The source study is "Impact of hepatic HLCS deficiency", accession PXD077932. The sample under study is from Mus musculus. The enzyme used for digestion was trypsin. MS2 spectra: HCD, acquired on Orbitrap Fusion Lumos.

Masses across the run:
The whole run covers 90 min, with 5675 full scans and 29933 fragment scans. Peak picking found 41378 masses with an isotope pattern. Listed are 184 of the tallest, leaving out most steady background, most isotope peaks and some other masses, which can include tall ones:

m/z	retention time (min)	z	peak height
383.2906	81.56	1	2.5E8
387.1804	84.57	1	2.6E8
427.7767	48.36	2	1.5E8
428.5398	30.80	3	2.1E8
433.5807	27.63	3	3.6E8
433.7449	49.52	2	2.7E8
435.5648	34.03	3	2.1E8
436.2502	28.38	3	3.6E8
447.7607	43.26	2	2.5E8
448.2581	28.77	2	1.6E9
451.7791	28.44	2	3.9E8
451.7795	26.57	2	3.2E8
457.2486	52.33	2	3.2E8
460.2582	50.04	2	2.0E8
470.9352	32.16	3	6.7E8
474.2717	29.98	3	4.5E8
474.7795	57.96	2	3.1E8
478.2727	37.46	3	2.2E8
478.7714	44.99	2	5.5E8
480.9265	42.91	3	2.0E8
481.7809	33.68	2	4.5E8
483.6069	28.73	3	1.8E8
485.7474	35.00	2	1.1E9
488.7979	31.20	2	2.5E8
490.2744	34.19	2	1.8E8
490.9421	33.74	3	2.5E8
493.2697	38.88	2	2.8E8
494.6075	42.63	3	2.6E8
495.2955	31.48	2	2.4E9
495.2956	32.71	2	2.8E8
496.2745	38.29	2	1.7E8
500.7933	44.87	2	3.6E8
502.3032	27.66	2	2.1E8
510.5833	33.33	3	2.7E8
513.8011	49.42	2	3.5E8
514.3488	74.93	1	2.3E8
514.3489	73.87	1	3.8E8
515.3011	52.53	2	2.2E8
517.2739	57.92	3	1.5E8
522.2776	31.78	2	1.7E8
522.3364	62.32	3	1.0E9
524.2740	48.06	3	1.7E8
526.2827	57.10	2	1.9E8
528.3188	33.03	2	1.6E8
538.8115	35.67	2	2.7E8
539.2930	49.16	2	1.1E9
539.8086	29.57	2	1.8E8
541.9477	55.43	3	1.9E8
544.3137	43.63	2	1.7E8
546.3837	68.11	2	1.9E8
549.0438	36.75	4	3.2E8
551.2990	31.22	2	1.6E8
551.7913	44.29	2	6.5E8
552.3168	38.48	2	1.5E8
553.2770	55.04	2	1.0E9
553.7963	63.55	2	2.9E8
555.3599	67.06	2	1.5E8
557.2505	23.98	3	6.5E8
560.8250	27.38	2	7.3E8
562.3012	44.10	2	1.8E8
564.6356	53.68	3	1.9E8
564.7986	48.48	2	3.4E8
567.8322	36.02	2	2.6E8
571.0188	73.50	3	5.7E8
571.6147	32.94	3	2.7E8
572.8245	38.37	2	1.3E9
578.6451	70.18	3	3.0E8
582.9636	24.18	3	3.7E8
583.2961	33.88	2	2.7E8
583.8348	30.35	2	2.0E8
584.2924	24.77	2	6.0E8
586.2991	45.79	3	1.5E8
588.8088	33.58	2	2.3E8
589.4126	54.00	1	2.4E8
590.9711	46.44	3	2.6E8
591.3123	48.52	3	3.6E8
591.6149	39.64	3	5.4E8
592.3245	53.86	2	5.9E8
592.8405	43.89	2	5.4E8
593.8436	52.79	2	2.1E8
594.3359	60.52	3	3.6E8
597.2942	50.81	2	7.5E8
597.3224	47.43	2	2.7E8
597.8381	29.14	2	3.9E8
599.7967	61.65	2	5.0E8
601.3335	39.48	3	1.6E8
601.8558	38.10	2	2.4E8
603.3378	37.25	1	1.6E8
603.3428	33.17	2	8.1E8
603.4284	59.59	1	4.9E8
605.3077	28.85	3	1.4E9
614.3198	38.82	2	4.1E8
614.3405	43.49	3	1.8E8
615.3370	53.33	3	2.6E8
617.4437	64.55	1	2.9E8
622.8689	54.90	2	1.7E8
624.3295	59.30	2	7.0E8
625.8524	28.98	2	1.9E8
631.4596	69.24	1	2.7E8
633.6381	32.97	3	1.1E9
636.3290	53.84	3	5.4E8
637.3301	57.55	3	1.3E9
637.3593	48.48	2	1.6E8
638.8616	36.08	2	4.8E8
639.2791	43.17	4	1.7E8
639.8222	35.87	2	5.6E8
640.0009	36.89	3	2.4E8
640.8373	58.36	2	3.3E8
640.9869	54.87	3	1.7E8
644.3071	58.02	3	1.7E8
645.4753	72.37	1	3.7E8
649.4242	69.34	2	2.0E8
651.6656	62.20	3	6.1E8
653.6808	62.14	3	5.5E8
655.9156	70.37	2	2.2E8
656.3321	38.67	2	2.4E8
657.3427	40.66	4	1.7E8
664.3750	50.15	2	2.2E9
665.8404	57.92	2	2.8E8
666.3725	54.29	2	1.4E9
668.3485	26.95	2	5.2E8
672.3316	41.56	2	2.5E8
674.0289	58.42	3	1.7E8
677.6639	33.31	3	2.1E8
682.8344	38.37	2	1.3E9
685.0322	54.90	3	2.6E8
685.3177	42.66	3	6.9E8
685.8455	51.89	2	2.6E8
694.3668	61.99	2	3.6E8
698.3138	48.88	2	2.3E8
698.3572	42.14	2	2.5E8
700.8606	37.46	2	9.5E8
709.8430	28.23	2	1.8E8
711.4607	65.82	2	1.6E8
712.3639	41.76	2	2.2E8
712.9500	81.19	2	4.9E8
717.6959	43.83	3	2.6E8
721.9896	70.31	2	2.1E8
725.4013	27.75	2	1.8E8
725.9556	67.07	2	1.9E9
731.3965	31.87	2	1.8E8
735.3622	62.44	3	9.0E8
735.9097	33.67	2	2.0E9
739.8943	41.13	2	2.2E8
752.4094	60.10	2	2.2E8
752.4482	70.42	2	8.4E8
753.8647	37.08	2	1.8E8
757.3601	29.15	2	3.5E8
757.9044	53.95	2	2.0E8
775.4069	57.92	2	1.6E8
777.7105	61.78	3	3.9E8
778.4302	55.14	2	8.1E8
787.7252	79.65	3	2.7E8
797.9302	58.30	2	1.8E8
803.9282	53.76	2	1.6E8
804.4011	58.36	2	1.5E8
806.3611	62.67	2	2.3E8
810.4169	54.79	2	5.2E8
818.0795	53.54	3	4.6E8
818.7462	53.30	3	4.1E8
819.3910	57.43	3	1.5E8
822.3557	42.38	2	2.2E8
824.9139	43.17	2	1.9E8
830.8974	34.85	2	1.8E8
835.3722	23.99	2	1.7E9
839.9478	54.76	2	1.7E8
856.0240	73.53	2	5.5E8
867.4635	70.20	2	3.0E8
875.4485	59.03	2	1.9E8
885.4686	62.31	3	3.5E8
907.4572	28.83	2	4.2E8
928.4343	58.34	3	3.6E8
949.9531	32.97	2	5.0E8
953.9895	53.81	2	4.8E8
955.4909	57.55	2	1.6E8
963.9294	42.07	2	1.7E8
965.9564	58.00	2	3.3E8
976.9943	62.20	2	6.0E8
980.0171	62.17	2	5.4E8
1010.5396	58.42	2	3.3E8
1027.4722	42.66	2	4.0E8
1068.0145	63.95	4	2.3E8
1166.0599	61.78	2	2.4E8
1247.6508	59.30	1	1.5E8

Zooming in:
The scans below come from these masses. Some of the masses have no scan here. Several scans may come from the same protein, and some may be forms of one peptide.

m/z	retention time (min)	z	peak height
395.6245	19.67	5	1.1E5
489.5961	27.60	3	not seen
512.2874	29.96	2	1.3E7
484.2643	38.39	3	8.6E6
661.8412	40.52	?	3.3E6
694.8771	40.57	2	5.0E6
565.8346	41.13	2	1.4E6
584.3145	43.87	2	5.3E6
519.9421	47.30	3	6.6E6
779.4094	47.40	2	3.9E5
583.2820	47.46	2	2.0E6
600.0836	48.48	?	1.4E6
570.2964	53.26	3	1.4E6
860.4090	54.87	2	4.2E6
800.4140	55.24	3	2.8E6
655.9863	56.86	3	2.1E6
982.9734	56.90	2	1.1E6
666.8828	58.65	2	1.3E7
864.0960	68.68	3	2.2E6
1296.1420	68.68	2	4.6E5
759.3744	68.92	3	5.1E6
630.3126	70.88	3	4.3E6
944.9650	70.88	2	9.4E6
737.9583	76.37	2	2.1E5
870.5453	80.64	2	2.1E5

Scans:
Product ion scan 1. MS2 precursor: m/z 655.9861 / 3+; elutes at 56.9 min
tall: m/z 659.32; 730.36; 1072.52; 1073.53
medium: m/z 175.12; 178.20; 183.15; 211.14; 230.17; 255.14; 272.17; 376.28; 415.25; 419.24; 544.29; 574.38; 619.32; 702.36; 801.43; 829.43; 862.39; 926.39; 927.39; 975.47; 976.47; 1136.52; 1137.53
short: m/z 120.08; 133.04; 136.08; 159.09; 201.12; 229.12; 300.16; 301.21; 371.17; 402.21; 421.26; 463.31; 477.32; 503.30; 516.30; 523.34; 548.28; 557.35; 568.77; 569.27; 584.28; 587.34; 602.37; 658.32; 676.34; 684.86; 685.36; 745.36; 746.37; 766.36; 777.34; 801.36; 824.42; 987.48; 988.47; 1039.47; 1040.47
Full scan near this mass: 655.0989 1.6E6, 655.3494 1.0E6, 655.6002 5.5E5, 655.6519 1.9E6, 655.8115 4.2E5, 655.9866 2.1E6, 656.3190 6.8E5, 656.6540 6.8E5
Best match: [TMT6plex]-ANEDAVPLC[Carbamidomethyl]M[Oxidation]AEFPR via the M+1 peak
Assignment confidence: confident
Close rivals: none
Source protein: Alpha-ketoglutarate-dependent dioxygenase FTO (Fto, Q8BGW1)
Fragment annotation:
- imm. F, 120.08
- imm. C(cam), 133.04
- y(1), 175.12
- PL-CO internal, 183.15
- PL internal, 211.14
- whole tag, 230.17
- y(2)-NH3, 255.14
- y(2), 272.17
- b(1), 301.21
- PLC[Carbamidomethyl] internal, 371.17
- y(3)-NH3, 402.21
- b(2), 415.25
- y(3), 419.24
- a(3), 516.30
- b(3), 544.29
- y(4), 548.28
- y(9)^2, 568.77
- y(9)^2 isotope, 569.27
- y(5), 619.32
- b(4), 659.32
- a(5), 702.36
- b(5), 730.36
- y(6), 766.36
- a(6), 801.43
- b(6), 829.43
- y(7)-CH4SO, 862.39
- y(7), 926.39
- y(7) isotope, 927.39
- y(8)-CH4SO, 975.47
- y(8)-CH4SO isotope, 976.47
- y(8), 1039.47
- y(8) isotope, 1040.47
- y(9)-CH4SO, 1072.52
- y(9)-CH4SO isotope, 1073.53
- y(9), 1136.52
- y(9) isotope, 1137.53

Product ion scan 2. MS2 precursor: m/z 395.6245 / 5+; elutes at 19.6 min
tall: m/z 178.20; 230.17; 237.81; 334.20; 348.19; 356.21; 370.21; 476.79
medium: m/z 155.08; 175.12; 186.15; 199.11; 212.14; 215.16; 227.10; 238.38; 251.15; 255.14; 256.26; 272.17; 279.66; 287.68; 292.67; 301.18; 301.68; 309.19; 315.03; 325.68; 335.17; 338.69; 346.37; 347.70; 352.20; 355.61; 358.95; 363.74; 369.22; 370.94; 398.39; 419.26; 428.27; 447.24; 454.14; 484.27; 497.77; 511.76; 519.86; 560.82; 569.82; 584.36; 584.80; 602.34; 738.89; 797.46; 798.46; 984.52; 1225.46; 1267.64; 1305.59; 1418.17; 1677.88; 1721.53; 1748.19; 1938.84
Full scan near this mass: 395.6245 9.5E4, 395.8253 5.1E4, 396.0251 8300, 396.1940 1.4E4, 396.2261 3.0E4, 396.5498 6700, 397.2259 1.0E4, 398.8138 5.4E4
Best match: [TMT6plex]-RDTHPGEPEK[TMT6plex]PPR
Assignment confidence: confident
Close rivals: none
Source protein: Myelin expression factor 2 (Myef2, Q8C854)
Fragment annotation:
- y(1), 175.12
- whole tag, 230.17
- b(2)^2, 251.15
- y(2)-NH3, 255.14
- y(2), 272.17
- b(3)-H2O^2, 292.67
- b(3)^2, 301.68
- y(3)-NH3, 352.20
- y(4)^2, 363.74
- y(3), 369.22
- b(4)^2, 370.21
- y(5)-H2O^2, 419.26
- y(5)^2, 428.27
- b(6)^2, 447.24
- y(6)^2, 476.79
- b(2)-NH3, 484.27
- b(7)^2, 511.76
- y(8)-H2O^2, 560.82
- y(8)^2, 569.82
- PEK[TMT6plex] internal, 584.36
- b(3), 602.34

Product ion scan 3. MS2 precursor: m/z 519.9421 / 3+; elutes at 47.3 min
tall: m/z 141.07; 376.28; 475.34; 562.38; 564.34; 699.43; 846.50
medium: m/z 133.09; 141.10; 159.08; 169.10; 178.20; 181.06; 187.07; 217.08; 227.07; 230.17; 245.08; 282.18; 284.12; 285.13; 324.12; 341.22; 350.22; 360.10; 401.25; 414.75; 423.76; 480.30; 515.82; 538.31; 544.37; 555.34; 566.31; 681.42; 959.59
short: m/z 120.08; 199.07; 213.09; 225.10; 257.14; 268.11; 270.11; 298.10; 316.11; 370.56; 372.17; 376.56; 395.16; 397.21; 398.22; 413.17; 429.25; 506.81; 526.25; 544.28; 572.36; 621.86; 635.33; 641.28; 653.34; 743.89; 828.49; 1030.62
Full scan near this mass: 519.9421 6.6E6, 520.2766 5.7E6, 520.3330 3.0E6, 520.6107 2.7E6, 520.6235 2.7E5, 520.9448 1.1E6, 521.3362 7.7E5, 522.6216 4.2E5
Best match: ADEDPALFHSVK[TMT6plex]
Assignment confidence: confident
Close rivals: none
Source protein: Phosphatidylinositol transfer protein beta isoform (Pitpnb, P53811)
Fragment annotation:
- imm. F, 120.08
- PA-CO internal, 141.10
- a(2), 159.08
- PA internal, 169.10
- b(2), 187.07
- DP internal, 213.09
- DE-CO internal, 217.08
- HS internal, 225.10
- DE-H2O internal, 227.07
- whole tag, 230.17
- DE internal, 245.08
- FH-CO internal, 257.14
- PAL internal, 282.18
- DPA internal, 284.12
- FH internal, 285.13
- b(3)-H2O, 298.10
- b(3), 316.11
- y(4)-H2O^2, 341.22
- y(4)^2, 350.22
- DED internal, 360.10
- FHS internal, 372.17
- y(1), 376.28
- DPAL internal, 397.21
- LFH internal, 398.22
- EDPA internal, 413.17
- y(5)-H2O^2, 414.75
- y(5)^2, 423.76
- PALF internal, 429.25
- y(2), 475.34
- y(6)^2, 480.30
- y(7)-H2O^2, 506.81
- y(7)^2, 515.82
- y(3)-H2O, 544.37
- y(8)-H2O^2, 555.34
- y(3), 562.38
- y(8)^2, 564.34
- PALFH internal, 566.31
- y(9)^2, 621.86
- PALFHS internal, 653.34
- y(4)-H2O, 681.42
- y(4), 699.43
- y(11)^2, 743.89
- y(5)-H2O, 828.49
- y(5), 846.50
- y(6), 959.59
- y(7), 1030.62

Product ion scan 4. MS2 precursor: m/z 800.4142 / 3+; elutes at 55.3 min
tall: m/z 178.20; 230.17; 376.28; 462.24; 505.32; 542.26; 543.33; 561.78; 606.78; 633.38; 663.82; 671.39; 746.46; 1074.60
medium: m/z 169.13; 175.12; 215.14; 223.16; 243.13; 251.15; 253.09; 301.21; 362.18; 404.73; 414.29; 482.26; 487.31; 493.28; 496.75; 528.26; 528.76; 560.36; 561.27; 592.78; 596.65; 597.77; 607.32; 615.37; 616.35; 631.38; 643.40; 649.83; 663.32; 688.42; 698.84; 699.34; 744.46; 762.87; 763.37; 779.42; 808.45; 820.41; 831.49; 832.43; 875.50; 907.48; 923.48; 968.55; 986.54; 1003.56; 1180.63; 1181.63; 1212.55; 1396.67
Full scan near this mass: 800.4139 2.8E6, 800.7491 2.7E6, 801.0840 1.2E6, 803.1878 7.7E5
Best match: [TMT6plex]-ALEQHDC[Carbamidomethyl]EIAQEIQEK[TMT6plex]
Assignment confidence: confident
Close rivals: none
Source protein: Coiled-coil domain-containing protein 50 (Ccdc50, Q810U5)
Fragment annotation:
- LE-CO internal, 215.14
- whole tag, 230.17
- LE internal, 243.13
- HD internal, 253.09
- b(1), 301.21
- y(1), 376.28
- b(5)^2, 404.73
- b(2), 414.29
- b(6)^2, 462.24
- y(2)-H2O, 487.31
- y(6)-H2O^2, 493.28
- y(2), 505.32
- b(7)^2, 542.26
- b(3), 543.33
- b(8)-H2O^2, 597.77
- b(8)^2, 606.78
- y(3)-H2O, 615.37
- y(3)-NH3, 616.35
- y(3), 633.38
- a(4), 643.40
- b(9)^2, 663.32
- b(4), 671.39
- b(10)^2, 698.84
- y(4), 746.46
- b(11)^2, 762.87
- b(11)^2 isotope, 763.37
- b(5), 808.45
- y(5), 875.50
- b(6), 923.48
- y(6)-NH3, 986.54
- y(6), 1003.56
- y(7), 1074.60
- b(8), 1212.55
- b(10), 1396.67

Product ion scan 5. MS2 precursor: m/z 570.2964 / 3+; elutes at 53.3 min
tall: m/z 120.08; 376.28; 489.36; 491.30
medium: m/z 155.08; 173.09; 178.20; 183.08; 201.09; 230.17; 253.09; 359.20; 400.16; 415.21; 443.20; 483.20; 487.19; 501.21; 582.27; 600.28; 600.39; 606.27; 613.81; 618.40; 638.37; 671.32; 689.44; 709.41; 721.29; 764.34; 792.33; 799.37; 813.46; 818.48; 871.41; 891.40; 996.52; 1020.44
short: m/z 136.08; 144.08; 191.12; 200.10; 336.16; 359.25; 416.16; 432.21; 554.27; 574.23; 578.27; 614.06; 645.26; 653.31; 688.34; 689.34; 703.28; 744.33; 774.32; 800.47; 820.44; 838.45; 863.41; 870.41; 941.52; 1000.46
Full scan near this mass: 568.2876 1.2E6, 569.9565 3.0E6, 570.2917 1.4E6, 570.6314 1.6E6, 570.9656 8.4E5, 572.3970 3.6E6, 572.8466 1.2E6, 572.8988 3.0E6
Best match: FSAHYDAVEAELK[TMT6plex]
Assignment confidence: confident
Close rivals: none
Source protein: Protein FAM50A (Fam50a, Q9WV03) (or a close relative)
Fragment annotation:
- imm. F, 120.08
- imm. Y, 136.08
- EA-CO internal, 173.09
- EA-H2O internal, 183.08
- EA internal, 201.09
- whole tag, 230.17
- y(1)-NH3, 359.25
- y(1), 376.28
- a(4), 415.21
- HYD internal, 416.16
- b(4), 443.20
- AHYD internal, 487.19
- y(2), 489.36
- a(5), 578.27
- y(3)-H2O, 600.39
- b(5), 606.27
- y(3), 618.40
- y(4), 689.44
- b(6)-H2O, 703.28
- b(6), 721.29
- a(7), 764.34
- b(7)-H2O, 774.32
- b(7), 792.33
- y(5)-H2O, 800.47
- y(5), 818.48
- a(8), 863.41
- b(8), 891.40
- b(9), 1020.44

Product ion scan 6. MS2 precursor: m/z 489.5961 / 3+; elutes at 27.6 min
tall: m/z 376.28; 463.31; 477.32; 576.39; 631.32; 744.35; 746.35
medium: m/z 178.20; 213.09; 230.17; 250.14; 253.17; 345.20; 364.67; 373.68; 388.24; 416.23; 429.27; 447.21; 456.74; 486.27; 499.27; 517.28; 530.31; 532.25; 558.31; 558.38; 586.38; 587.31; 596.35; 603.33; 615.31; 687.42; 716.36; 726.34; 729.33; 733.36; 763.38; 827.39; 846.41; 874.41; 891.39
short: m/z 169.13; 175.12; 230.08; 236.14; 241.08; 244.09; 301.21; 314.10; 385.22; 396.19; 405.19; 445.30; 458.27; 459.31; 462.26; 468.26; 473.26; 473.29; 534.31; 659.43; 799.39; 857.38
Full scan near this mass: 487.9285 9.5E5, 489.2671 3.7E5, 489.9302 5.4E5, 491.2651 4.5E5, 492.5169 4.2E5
Best match: LRDTEEM[Oxidation]LSK[TMT6plex]
Assignment confidence: confident
Close rivals: none
Source protein: Charged multivesicular body protein 4b (Chmp4b, Q9D8B3)
Fragment annotation:
- whole tag, 230.17
- b(2)-NH3, 253.17
- y(1), 376.28
- b(3), 385.22
- y(2)-H2O, 445.30
- a(4), 458.27
- y(2), 463.31
- b(4)-H2O, 468.26
- b(4), 486.27
- y(3)-H2O, 558.38
- y(3), 576.39
- a(5), 587.31
- b(5), 615.31
- y(4)-CH4SO, 659.43
- a(6), 716.36
- b(6)-H2O, 726.34
- b(6), 744.35
- b(7)-CH4SO, 827.39
- b(7), 891.39

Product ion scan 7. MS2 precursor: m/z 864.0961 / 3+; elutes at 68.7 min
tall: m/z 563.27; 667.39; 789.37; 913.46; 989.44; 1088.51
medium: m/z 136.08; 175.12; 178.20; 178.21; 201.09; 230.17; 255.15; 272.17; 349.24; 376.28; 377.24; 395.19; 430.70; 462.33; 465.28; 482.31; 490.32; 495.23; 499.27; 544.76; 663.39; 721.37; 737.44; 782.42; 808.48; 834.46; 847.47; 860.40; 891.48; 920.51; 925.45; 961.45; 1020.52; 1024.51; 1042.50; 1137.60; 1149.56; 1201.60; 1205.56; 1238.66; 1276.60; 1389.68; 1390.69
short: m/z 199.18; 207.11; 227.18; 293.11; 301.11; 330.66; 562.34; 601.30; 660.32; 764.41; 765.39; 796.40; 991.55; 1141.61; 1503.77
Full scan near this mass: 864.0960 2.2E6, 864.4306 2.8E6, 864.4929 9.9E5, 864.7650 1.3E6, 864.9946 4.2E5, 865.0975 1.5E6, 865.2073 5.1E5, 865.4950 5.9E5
Best match: [TMT6plex]-AM[Oxidation]DPEAEVLLAYEMN[Deamidated]GQPLPR
Assignment confidence: confident
Close rivals: none
Source protein: Sulfite oxidase, mitochondrial (Suox, Q8R086)
Fragment annotation:
- imm. Y, 136.08
- y(1), 175.12
- LL-CO internal, 199.18
- EA internal, 201.09
- LL internal, 227.18
- whole tag, 230.17
- y(2)-NH3, 255.15
- y(2), 272.17
- YE internal, 293.11
- N[Deamidated]GQ internal, 301.11
- y(4)-NH3, 465.28
- y(4), 482.31
- b(3)-CH4SO, 499.27
- b(3), 563.27
- b(4), 660.32
- y(6), 667.39
- y(7)-NH3, 765.39
- y(7), 782.42
- b(5), 789.37
- b(6)-CH4SO, 796.40
- b(6), 860.40
- y(8), 913.46
- b(7)-CH4SO, 925.45
- a(7), 961.45
- b(7), 989.44
- b(8)-CH4SO, 1024.51
- y(9), 1042.50
- b(8), 1088.51
- b(9)-CH4SO, 1137.60
- b(9), 1201.60
- y(10), 1205.56
- y(11), 1276.60
- y(12), 1389.68
- y(12) isotope, 1390.69

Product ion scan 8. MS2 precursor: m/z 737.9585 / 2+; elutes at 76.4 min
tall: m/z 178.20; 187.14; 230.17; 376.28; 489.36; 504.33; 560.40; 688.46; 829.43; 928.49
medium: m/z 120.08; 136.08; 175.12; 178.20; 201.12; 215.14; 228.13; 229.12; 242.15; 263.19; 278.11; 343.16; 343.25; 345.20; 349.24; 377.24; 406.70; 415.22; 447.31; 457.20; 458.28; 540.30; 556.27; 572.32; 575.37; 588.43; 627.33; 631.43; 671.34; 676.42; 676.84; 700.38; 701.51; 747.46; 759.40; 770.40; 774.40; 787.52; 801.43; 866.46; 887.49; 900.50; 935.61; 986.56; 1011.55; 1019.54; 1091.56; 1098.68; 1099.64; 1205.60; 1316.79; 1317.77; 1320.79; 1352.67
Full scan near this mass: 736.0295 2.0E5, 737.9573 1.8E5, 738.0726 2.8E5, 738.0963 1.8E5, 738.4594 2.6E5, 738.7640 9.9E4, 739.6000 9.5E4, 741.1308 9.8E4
Best match: [TMT6plex]-FYSFLVLK[TMT6plex]
Assignment confidence: confident
Close rivals: none
Source protein: Double-strand-break repair protein rad21 homolog (Rad21, Q61550)
Fragment annotation:
- imm. F, 120.08
- imm. Y, 136.08
- whole tag, 230.17
- a(1), 349.24
- y(1), 376.28
- b(1), 377.24
- y(2), 489.36
- b(2), 540.30
- y(3), 588.43
- b(3), 627.33
- y(4), 701.51
- b(4), 774.40
- b(5), 887.49
- y(6), 935.61
- b(6), 986.56
- y(7), 1098.68
- b(7), 1099.64

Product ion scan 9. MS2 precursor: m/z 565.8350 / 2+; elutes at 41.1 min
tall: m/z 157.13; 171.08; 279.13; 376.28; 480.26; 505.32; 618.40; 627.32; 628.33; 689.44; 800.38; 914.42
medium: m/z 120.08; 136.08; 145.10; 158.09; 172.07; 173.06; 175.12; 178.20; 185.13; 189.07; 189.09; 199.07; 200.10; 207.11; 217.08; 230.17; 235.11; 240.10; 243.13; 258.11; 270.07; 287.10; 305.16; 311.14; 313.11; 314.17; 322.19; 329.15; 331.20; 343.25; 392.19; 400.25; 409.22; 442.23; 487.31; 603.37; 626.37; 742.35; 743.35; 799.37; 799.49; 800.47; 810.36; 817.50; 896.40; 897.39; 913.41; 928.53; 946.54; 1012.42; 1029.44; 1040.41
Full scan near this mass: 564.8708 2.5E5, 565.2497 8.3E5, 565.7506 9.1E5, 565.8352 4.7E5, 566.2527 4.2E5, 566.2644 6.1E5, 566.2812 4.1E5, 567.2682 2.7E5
Best match: ALEQALEK[TMT6plex]
Assignment confidence: confident
Close rivals: none
Source protein: Aminopeptidase N (Anpep, P97449)
Fragment annotation:
- a(2), 157.13
- b(2), 185.13
- whole tag, 230.17
- EQA-H2O internal, 311.14
- b(3), 314.17
- EQA internal, 329.15
- y(1), 376.28
- y(5)-H2O^2, 400.25
- b(4), 442.23
- y(2)-H2O, 487.31
- y(2), 505.32
- y(3), 618.40
- y(4), 689.44
- y(5)-H2O, 799.49
- y(5)-NH3, 800.47
- y(5), 817.50
- y(6)-H2O, 928.53
- y(6), 946.54

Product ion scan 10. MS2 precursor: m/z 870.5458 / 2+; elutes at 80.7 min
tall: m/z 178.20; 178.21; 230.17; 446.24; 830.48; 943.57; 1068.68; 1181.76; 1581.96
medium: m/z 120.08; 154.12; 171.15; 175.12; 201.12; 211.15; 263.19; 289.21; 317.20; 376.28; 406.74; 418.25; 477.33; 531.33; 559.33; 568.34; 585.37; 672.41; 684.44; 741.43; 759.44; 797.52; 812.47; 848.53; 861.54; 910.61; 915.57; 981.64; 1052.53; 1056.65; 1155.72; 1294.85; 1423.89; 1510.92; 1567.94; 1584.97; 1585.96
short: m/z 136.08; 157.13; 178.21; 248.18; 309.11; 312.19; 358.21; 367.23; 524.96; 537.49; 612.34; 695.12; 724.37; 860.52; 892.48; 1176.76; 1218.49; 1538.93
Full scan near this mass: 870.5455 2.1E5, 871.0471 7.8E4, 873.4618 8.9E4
Best match: [TMT6plex]-SEILSAILVPLTVR
Assignment confidence: confident
Close rivals: none
Source protein: Alpha-ketoglutarate-dependent dioxygenase FTO (Fto, Q8BGW1)
Fragment annotation:
- y(1), 175.12
- LS internal, 201.12
- PL internal, 211.15
- whole tag, 230.17
- a(1), 289.21
- PLT internal, 312.19
- b(1), 317.20
- y(3)-NH3, 358.21
- a(2), 418.25
- b(2), 446.24
- a(3), 531.33
- b(3), 559.33
- y(5)-NH3, 568.34
- y(5), 585.37
- b(4), 672.41
- y(6), 684.44
- b(5)-H2O, 741.43
- b(5), 759.44
- y(7), 797.52
- b(6)-H2O, 812.47
- b(6), 830.48
- parent-H2O^2, 861.54
- y(8), 910.61
- a(7), 915.57
- b(7), 943.57
- y(9), 981.64
- b(8), 1056.65
- y(10), 1068.68
- b(9), 1155.72
- y(11), 1181.76
- y(12), 1294.85
- y(13), 1423.89

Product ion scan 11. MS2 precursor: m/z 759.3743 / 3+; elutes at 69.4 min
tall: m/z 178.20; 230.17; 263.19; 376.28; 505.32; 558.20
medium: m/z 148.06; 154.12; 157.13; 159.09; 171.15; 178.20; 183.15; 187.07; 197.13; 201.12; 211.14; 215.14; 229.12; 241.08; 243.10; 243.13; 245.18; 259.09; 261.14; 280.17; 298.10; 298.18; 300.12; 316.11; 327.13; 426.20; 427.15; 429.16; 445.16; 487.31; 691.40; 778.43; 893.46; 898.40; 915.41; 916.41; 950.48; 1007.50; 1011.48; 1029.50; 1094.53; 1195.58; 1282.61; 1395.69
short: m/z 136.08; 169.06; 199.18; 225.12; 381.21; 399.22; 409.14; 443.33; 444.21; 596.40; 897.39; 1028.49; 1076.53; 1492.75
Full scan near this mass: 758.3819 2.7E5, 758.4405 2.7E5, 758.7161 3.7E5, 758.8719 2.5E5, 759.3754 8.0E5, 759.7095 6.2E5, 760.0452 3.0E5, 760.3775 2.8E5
Best match: [Acetyl]-AEGEELLPLSTSGGDSWEK[TMT6plex]
Assignment confidence: confident
Close rivals: none
Source protein: TBC1 domain family member 23 (Tbc1d23, Q8K0F1)
Fragment annotation:
- imm. W, 159.09
- whole tag, 230.17
- b(2), 243.10
- PLS-H2O internal, 280.17
- EGE-H2O internal, 298.10
- PLS internal, 298.18
- b(3), 300.12
- EGE internal, 316.11
- y(1), 376.28
- PLST internal, 399.22
- b(4), 429.16
- EGEE internal, 445.16
- y(2)-H2O, 487.31
- y(2), 505.32
- b(5), 558.20
- y(3), 691.40
- y(4), 778.43
- y(5), 893.46
- y(6), 950.48
- y(7), 1007.50
- y(8)-H2O, 1076.53
- y(8), 1094.53
- y(9), 1195.58
- y(10), 1282.61
- y(11), 1395.69
- y(12), 1492.75

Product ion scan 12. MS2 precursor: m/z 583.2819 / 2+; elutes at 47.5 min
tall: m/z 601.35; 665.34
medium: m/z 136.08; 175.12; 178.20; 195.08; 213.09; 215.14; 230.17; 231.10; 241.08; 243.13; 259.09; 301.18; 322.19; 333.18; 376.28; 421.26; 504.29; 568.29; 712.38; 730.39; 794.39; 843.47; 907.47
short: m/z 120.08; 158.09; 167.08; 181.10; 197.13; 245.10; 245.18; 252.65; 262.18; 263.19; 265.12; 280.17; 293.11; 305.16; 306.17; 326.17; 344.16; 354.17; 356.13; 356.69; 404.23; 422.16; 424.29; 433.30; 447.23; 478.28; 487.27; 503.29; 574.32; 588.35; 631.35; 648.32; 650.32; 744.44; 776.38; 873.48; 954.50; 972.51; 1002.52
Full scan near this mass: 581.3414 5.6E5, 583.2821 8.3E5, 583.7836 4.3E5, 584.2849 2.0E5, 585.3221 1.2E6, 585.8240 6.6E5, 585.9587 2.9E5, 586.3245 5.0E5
Best match: no confident match

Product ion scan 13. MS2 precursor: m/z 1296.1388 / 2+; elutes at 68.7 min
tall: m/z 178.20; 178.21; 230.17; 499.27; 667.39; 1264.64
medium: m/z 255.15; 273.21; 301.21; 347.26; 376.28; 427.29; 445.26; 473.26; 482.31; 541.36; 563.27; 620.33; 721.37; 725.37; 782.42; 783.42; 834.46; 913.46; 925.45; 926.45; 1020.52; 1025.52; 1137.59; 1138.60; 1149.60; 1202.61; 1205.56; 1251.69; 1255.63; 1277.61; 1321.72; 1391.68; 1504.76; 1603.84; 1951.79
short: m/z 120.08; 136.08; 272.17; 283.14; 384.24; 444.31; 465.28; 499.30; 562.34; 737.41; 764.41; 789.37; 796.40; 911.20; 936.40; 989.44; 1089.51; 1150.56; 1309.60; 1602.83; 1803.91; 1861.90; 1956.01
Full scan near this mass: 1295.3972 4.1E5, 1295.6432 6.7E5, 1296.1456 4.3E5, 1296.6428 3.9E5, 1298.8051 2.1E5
Best match: [TMT6plex]-AM[Oxidation]DPEAEVLLAYEMN[Deamidated]GQPLPR via the M+1 peak
Assignment confidence: tentative
Close rivals: none
Source protein: Sulfite oxidase, mitochondrial (Suox, Q8R086), if the peptide is right
Fragment annotation:
- imm. Y, 136.08
- whole tag, 230.17
- y(2)-NH3, 255.15
- y(2), 272.17
- a(1), 273.21
- GQP internal, 283.14
- b(1), 301.21
- b(2)-CH4SO, 384.24
- y(4)-NH3, 465.28
- y(4), 482.31
- b(3)-CH4SO, 499.27
- b(3), 563.27
- y(6), 667.39
- b(5)-CH4SO, 725.37
- y(7), 782.42
- y(7) isotope, 783.42
- b(5), 789.37
- b(6)-CH4SO, 796.40
- y(8), 913.46
- b(7)-CH4SO, 925.45
- b(7)-CH4SO isotope, 926.45
- b(7), 989.44
- b(9)-CH4SO, 1137.59
- b(9)-CH4SO isotope, 1138.60
- y(10), 1205.56
- b(11)-CH4SO, 1321.72

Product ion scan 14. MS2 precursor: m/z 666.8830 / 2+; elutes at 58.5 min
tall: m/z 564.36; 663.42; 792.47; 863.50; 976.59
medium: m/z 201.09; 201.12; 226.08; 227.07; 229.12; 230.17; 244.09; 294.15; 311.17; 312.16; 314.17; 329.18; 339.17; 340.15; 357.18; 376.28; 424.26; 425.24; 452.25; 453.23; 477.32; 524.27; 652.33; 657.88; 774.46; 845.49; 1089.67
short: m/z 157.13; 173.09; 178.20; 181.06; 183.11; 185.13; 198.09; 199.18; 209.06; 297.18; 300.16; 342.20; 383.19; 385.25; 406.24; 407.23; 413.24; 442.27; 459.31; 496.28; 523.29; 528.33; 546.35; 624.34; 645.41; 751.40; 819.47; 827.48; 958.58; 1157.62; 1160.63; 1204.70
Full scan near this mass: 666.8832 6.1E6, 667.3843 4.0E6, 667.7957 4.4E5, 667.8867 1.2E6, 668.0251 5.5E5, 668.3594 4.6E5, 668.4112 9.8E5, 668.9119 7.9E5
Best match: QDLALTDVTK[TMT6plex]
Assignment confidence: leaning
Close rivals: none
Fragment annotation:
- b(2)-H2O, 226.08
- b(2)-NH3, 227.07
- whole tag, 230.17
- b(2), 244.09
- DLA internal, 300.16
- a(3), 329.18
- b(3)-H2O, 339.17
- b(3)-NH3, 340.15
- b(3), 357.18
- y(1), 376.28
- DLAL internal, 413.24
- y(2)-H2O, 459.31
- y(2), 477.32
- b(5)-H2O, 523.29
- b(5)-NH3, 524.27
- b(6)-H2O, 624.34
- parent-H2O^2, 657.88
- y(5)-H2O, 774.46
- y(5), 792.47
- y(7)-H2O, 958.58
- y(7), 976.59
- y(8), 1089.67
- y(9), 1204.70

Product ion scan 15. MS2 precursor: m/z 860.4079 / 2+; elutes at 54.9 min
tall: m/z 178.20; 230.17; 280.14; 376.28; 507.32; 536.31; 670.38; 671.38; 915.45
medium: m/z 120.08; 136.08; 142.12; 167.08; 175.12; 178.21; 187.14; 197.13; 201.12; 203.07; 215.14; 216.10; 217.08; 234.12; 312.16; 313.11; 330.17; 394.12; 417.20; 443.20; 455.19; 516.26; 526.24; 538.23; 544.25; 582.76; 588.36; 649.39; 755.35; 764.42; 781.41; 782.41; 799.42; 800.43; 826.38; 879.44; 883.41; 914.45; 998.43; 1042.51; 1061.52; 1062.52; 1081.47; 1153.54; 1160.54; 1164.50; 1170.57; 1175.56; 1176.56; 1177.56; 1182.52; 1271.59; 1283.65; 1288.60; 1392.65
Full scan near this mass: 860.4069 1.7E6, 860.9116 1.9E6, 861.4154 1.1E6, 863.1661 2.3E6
Best match: LTDSQNFDEYMK[TMT6plex]
Assignment confidence: confident
Close rivals: none
Source protein: Fatty acid-binding protein, brain (Fabp7, P51880)
Fragment annotation:
- imm. F, 120.08
- imm. Y, 136.08
- a(2), 187.14
- b(2)-H2O, 197.13
- b(2), 215.14
- whole tag, 230.17
- b(3)-H2O, 312.16
- b(3), 330.17
- y(1), 376.28
- b(4), 417.20
- y(2), 507.32
- y(3), 670.38
- y(4)-H2O, 781.41
- y(4), 799.42
- y(5), 914.45
- y(6), 1061.52
- y(7), 1175.56

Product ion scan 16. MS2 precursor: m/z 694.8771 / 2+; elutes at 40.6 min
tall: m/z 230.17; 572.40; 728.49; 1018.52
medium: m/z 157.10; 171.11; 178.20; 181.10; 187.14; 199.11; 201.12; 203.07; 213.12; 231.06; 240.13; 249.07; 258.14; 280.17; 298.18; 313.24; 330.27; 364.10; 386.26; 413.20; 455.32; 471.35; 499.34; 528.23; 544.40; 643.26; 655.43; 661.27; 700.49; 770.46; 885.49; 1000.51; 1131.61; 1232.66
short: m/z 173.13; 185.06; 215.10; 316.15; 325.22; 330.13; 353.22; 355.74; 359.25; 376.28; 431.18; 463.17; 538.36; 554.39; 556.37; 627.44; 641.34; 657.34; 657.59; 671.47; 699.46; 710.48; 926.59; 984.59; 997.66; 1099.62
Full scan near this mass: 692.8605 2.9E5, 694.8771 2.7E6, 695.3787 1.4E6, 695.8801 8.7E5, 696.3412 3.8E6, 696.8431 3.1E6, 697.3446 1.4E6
Best match: GVTIK[TMT6plex]PTVDDD
Assignment confidence: confident
Close rivals: none
Source protein: Eukaryotic translation initiation factor 2 subunit 3, X-linked (Eif2s3x, Q9Z0N1)
Fragment annotation:
- b(2), 157.10
- whole tag, 230.17
- y(2)-H2O, 231.06
- b(3)-H2O, 240.13
- y(2), 249.07
- b(3), 258.14
- PTV-H2O internal, 280.17
- PTV internal, 298.18
- TVD internal, 316.15
- VDD internal, 330.13
- b(4)-H2O, 353.22
- b(5)-H2O^2, 355.74
- y(3), 364.10
- PTVD internal, 413.20
- TVDD internal, 431.18
- y(4), 463.17
- PTVDD internal, 528.23
- K[TMT6plex]PT-H2O internal, 538.36
- TIK[TMT6plex]-H2O internal, 554.39
- K[TMT6plex]PT internal, 556.37
- TIK[TMT6plex] internal, 572.40
- y(6)-H2O, 643.26
- K[TMT6plex]PTV internal, 655.43
- y(6), 661.27
- VTIK[TMT6plex] internal, 671.47
- a(5), 700.49
- b(5)-H2O, 710.48
- b(5), 728.49
- b(7), 926.59
- y(7)-H2O, 1000.51
- y(7), 1018.52
- y(8), 1131.61
- y(9), 1232.66

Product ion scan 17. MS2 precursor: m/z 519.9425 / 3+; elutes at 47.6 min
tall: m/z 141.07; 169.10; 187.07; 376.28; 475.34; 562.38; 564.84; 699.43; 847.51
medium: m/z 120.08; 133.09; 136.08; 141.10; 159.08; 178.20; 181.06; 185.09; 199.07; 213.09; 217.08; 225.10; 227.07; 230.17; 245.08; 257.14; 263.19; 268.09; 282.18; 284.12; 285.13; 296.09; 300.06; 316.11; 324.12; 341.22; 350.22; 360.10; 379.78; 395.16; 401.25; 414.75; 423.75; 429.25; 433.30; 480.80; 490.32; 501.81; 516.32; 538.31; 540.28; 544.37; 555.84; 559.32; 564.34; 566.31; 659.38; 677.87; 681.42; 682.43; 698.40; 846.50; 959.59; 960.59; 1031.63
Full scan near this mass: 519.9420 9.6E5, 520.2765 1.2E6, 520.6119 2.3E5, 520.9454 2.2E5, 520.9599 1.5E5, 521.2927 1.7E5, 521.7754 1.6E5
The same precursor as scan 3 and at about the same time. The peaks in common include scan 3's y(2), y(3), y(4), y(4)^2, y(5), y(5)^2, y(6) and y(8)^2.
Best match: ADEDPALFHSVK[TMT6plex]
Assignment confidence: confident
Close rivals: none
Source protein: Phosphatidylinositol transfer protein beta isoform (Pitpnb, P53811)
Fragment annotation:
- imm. F, 120.08
- PA-CO internal, 141.10
- a(2), 159.08
- PA internal, 169.10
- DP-CO internal, 185.09
- b(2), 187.07
- DP internal, 213.09
- DE-CO internal, 217.08
- HS internal, 225.10
- DE-H2O internal, 227.07
- whole tag, 230.17
- DE internal, 245.08
- FH-CO internal, 257.14
- PAL internal, 282.18
- DPA internal, 284.12
- FH internal, 285.13
- b(3), 316.11
- y(4)-H2O^2, 341.22
- y(4)^2, 350.22
- DED internal, 360.10
- y(1), 376.28
- y(5)-H2O^2, 414.75
- y(5)^2, 423.75
- PALF internal, 429.25
- y(2), 475.34
- y(3)-H2O, 544.37
- y(3), 562.38
- y(8)^2, 564.34
- PALFH internal, 566.31
- y(4)-H2O, 681.42
- y(4), 699.43
- y(5), 846.50
- y(6), 959.59

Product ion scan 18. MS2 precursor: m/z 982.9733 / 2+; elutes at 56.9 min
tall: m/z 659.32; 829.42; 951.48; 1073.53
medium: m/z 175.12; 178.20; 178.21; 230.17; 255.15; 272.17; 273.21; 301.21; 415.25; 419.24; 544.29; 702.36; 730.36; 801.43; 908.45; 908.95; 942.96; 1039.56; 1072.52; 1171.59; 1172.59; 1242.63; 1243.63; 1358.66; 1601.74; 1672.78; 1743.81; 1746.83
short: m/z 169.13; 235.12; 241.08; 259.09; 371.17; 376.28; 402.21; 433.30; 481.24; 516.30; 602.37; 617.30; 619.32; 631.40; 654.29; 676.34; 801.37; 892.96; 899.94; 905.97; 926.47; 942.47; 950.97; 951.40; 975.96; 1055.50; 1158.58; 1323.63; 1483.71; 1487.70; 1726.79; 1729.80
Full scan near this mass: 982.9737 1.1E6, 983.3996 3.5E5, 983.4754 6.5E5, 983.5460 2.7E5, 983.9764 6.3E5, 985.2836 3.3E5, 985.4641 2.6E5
Best match: [TMT6plex]-ANEDAVPLC[Carbamidomethyl]M[Oxidation]AEFPR
Assignment confidence: confident
Close rivals: none
Source protein: Alpha-ketoglutarate-dependent dioxygenase FTO (Fto, Q8BGW1)
Fragment annotation:
- y(1), 175.12
- whole tag, 230.17
- y(2)-NH3, 255.15
- y(2), 272.17
- a(1), 273.21
- b(1), 301.21
- PLC[Carbamidomethyl] internal, 371.17
- y(3)-NH3, 402.21
- b(2), 415.25
- y(3), 419.24
- a(3), 516.30
- b(3), 544.29
- y(5), 619.32
- b(4), 659.32
- a(5), 702.36
- b(5), 730.36
- a(6), 801.43
- b(6), 829.42
- b(7), 926.47
- parent-CH4SO^2, 950.97
- b(8), 1039.56
- y(9)-CH4SO, 1072.52
- y(10)-CH4SO, 1171.59
- y(10)-CH4SO isotope, 1172.59
- y(11)-CH4SO, 1242.63

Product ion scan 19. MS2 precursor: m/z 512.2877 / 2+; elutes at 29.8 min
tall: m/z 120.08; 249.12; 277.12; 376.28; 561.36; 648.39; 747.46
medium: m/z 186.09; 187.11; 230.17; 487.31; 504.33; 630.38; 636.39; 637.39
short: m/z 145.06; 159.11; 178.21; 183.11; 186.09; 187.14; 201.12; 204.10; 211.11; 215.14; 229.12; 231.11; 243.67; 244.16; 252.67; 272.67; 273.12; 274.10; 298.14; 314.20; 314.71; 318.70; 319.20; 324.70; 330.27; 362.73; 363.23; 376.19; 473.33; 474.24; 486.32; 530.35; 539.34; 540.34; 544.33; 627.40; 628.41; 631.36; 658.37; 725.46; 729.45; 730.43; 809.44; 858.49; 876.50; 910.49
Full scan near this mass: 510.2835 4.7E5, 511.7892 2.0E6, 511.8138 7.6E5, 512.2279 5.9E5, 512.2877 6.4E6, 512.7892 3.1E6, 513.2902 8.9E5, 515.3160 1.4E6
Best match: FEVSGQK[TMT6plex]
Assignment confidence: confident
Close rivals: none
Source protein: 1-acyl-sn-glycerol-3-phosphate acyltransferase beta (Agpat2, Q8K3K7)
Fragment annotation:
- imm. F, 120.08
- SG internal, 145.06
- VS-CO internal, 159.11
- GQ internal, 186.09
- VS internal, 187.11
- EV-CO internal, 201.12
- EV-H2O internal, 211.11
- EV internal, 229.12
- whole tag, 230.17
- a(2), 249.12
- SGQ internal, 273.12
- b(2), 277.12
- y(4)^2, 324.70
- b(3), 376.19
- y(1), 376.28
- y(2)-H2O, 486.32
- y(2)-NH3, 487.31
- y(2), 504.33
- y(3)-NH3, 544.33
- y(3), 561.36
- y(4)-H2O, 630.38
- y(4)-NH3, 631.36
- y(4), 648.39
- y(5)-H2O, 729.45
- y(5)-NH3, 730.43
- y(5), 747.46
- y(6)-H2O, 858.49
- y(6), 876.50

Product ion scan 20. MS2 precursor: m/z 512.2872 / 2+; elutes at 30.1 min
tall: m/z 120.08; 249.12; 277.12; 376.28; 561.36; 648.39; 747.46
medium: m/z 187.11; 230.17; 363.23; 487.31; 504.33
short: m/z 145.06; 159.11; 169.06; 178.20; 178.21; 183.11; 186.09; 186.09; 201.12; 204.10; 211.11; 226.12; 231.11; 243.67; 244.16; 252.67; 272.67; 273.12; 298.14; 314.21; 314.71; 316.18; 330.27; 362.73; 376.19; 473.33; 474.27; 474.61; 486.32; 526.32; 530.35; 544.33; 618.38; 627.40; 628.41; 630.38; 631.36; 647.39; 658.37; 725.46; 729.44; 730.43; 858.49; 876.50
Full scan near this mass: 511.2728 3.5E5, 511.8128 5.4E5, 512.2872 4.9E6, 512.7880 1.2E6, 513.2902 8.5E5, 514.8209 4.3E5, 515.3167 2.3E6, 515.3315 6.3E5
Same precursor as scan 19 and at about the same time. The peaks in common include scan 19's b(2), b(3), y(1), y(2), y(3), y(4), y(5) and y(6).
Best match: FEVSGQK[TMT6plex]
Assignment confidence: confident
Close rivals: none
Source protein: 1-acyl-sn-glycerol-3-phosphate acyltransferase beta (Agpat2, Q8K3K7)
Fragment annotation:
- imm. F, 120.08
- SG internal, 145.06
- VS-CO internal, 159.11
- GQ internal, 186.09
- VS internal, 187.11
- whole tag, 230.17
- a(2), 249.12
- SGQ internal, 273.12
- b(2), 277.12
- y(4)-NH3^2, 316.18
- b(3), 376.19
- y(1), 376.28
- y(2)-H2O, 486.32
- y(2)-NH3, 487.31
- y(2), 504.33
- y(3)-NH3, 544.33
- y(3), 561.36
- y(4)-H2O, 630.38
- y(4)-NH3, 631.36
- y(4), 648.39
- y(5)-H2O, 729.44
- y(5)-NH3, 730.43
- y(5), 747.46
- y(6)-H2O, 858.49
- y(6), 876.50

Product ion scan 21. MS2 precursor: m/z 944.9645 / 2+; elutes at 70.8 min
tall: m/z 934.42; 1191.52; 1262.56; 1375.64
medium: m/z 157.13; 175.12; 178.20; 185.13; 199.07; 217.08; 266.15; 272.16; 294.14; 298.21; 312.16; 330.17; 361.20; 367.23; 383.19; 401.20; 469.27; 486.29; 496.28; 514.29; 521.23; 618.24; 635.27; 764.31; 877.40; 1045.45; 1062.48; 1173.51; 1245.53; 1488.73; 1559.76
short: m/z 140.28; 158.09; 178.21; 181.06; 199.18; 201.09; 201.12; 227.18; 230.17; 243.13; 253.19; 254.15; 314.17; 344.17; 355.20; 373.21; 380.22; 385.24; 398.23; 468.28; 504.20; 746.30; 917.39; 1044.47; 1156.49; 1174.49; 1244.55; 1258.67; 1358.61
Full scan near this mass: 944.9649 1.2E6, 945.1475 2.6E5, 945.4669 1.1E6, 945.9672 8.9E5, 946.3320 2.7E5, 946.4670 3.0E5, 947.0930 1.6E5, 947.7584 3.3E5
Best match: ESLALIAEQGLENC[Carbamidomethyl]WR
Assignment confidence: confident
Close rivals: none
Source protein: Alanine--glyoxylate aminotransferase (Agxt, O35423)
Fragment annotation:
- LA-CO internal, 157.13
- y(1)-NH3, 158.09
- y(1), 175.12
- LA internal, 185.13
- b(2)-H2O, 199.07
- LI-CO internal, 199.18
- AE internal, 201.09
- SL internal, 201.12
- b(2), 217.08
- LI internal, 227.18
- LE internal, 243.13
- SLA-H2O internal, 254.15
- SLA internal, 272.16
- LAL internal, 298.21
- b(3)-H2O, 312.16
- IAE internal, 314.17
- b(3), 330.17
- y(2)-NH3, 344.17
- y(2), 361.20
- a(4), 373.21
- b(4)-H2O, 383.19
- SLAL internal, 385.24
- b(4), 401.20
- a(5), 486.29
- b(5)-H2O, 496.28
- y(3)-NH3, 504.20
- b(5), 514.29
- y(3), 521.23
- y(4)-NH3, 618.24
- y(4), 635.27
- y(5)-H2O, 746.30
- y(5), 764.31
- y(6), 877.40
- y(7)-NH3, 917.39
- y(7), 934.42
- y(8)-H2O, 1044.47
- y(8)-NH3, 1045.45
- y(8), 1062.48
- y(9)-H2O, 1173.51
- y(9)-NH3, 1174.49
- y(9), 1191.52
- y(10)-H2O, 1244.55
- y(10)-NH3, 1245.53
- y(10), 1262.56
- y(11)-NH3, 1358.61
- y(11), 1375.64
- y(12), 1488.73
- y(13), 1559.76

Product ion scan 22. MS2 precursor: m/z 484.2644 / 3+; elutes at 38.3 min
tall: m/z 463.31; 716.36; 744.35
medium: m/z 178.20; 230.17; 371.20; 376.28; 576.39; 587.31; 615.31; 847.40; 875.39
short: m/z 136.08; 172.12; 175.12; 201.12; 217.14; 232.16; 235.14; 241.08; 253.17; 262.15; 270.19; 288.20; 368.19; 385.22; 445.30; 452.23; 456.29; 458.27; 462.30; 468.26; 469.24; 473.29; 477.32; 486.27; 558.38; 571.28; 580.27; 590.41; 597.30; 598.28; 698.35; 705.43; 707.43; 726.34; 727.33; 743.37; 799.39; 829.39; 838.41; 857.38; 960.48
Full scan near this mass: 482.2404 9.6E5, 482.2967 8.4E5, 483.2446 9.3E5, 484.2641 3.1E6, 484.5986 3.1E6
Against scan 6, this peptide measures about 16.00 Da lighter. Shared peaks include that scan's b(3), b(4), b(5), b(6), y(1), y(2) and y(3). Moved by the same mass: that scan's b(7) to 875.39.
Best match: LRDTEEMLSK[TMT6plex]
Assignment confidence: confident
Close rivals: none
Source protein: Charged multivesicular body protein 4b (Chmp4b, Q9D8B3)
Fragment annotation:
- LS internal, 201.12
- whole tag, 230.17
- y(2)^2, 232.16
- b(2)-NH3, 253.17
- b(2), 270.19
- b(3)-NH3, 368.19
- y(1), 376.28
- b(3), 385.22
- y(2)-H2O, 445.30
- a(4), 458.27
- y(2), 463.31
- b(4)-H2O, 468.26
- b(4)-NH3, 469.24
- b(4), 486.27
- y(3)-H2O, 558.38
- y(3), 576.39
- a(5), 587.31
- b(5)-H2O, 597.30
- b(5)-NH3, 598.28
- b(5), 615.31
- y(4), 707.43
- a(6), 716.36
- b(6)-H2O, 726.34
- b(6)-NH3, 727.33
- b(6), 744.35
- a(7), 847.40
- b(7)-H2O, 857.38
- b(7), 875.39

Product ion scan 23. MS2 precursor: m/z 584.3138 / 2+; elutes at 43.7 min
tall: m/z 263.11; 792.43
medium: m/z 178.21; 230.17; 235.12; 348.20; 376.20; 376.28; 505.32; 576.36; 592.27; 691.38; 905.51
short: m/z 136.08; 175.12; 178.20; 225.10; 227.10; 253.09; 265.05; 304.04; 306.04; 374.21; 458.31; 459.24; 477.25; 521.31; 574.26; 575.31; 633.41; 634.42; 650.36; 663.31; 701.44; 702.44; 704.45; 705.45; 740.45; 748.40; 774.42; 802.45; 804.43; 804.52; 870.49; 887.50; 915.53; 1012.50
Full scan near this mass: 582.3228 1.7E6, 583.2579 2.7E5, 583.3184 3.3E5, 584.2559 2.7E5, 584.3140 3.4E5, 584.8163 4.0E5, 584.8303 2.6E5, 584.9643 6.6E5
Best match: unknown

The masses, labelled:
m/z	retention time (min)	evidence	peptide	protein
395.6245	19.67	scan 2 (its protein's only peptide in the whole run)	[TMT6plex]-RDTHPGEPEK[TMT6plex]PPR	Myef2 (rests on one peptide)
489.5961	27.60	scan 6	LRDTEEM[Oxidation]LSK[TMT6plex]	Chmp4b
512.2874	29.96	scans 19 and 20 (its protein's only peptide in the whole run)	FEVSGQK[TMT6plex]	Agpat2 (rests on one peptide)
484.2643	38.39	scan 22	LRDTEEMLSK[TMT6plex]	Chmp4b
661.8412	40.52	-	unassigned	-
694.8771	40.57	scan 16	GVTIK[TMT6plex]PTVDDD	Eif2s3x
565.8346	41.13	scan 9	ALEQALEK[TMT6plex]	Anpep
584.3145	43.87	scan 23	unassigned	-
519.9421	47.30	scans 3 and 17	ADEDPALFHSVK[TMT6plex]	Pitpnb
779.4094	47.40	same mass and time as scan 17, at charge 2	ADEDPALFHSVK[TMT6plex]	Pitpnb
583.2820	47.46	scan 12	unassigned	-
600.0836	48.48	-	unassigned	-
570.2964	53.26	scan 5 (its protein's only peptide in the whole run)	FSAHYDAVEAELK[TMT6plex]	Fam50a (or a close relative) (rests on one peptide)
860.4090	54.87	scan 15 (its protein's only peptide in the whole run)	LTDSQNFDEYMK[TMT6plex]	Fabp7 (rests on one peptide)
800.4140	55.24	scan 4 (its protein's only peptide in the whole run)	[TMT6plex]-ALEQHDC[Carbamidomethyl]EIAQEIQEK[TMT6plex]	Ccdc50 (rests on one peptide)
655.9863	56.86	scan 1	[TMT6plex]-ANEDAVPLC[Carbamidomethyl]M[Oxidation]AEFPR via the M+1 peak	Fto
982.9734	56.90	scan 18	[TMT6plex]-ANEDAVPLC[Carbamidomethyl]M[Oxidation]AEFPR	Fto
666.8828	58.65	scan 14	QDLALTDVTK[TMT6plex] (uncertain)	-
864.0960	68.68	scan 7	[TMT6plex]-AM[Oxidation]DPEAEVLLAYEMN[Deamidated]GQPLPR	Suox
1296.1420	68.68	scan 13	[TMT6plex]-AM[Oxidation]DPEAEVLLAYEMN[Deamidated]GQPLPR via the M+1 peak (uncertain)	Suox, if the peptide is right
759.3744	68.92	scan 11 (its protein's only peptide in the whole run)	[Acetyl]-AEGEELLPLSTSGGDSWEK[TMT6plex]	Tbc1d23 (rests on one peptide)
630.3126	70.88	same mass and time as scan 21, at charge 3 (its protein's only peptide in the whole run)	ESLALIAEQGLENC[Carbamidomethyl]WR	Agxt (rests on one peptide)
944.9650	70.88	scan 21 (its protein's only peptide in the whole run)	ESLALIAEQGLENC[Carbamidomethyl]WR	Agxt (rests on one peptide)
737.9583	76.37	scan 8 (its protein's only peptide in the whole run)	[TMT6plex]-FYSFLVLK[TMT6plex]	Rad21 (rests on one peptide)
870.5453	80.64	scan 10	[TMT6plex]-SEILSAILVPLTVR	Fto

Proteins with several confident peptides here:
- Scans 1, 10 and 18: 2 peptides of Alpha-ketoglutarate-dependent dioxygenase FTO (Fto, Q8BGW1). These scans cover residues 163-177 and 429-442 of its 502 residues.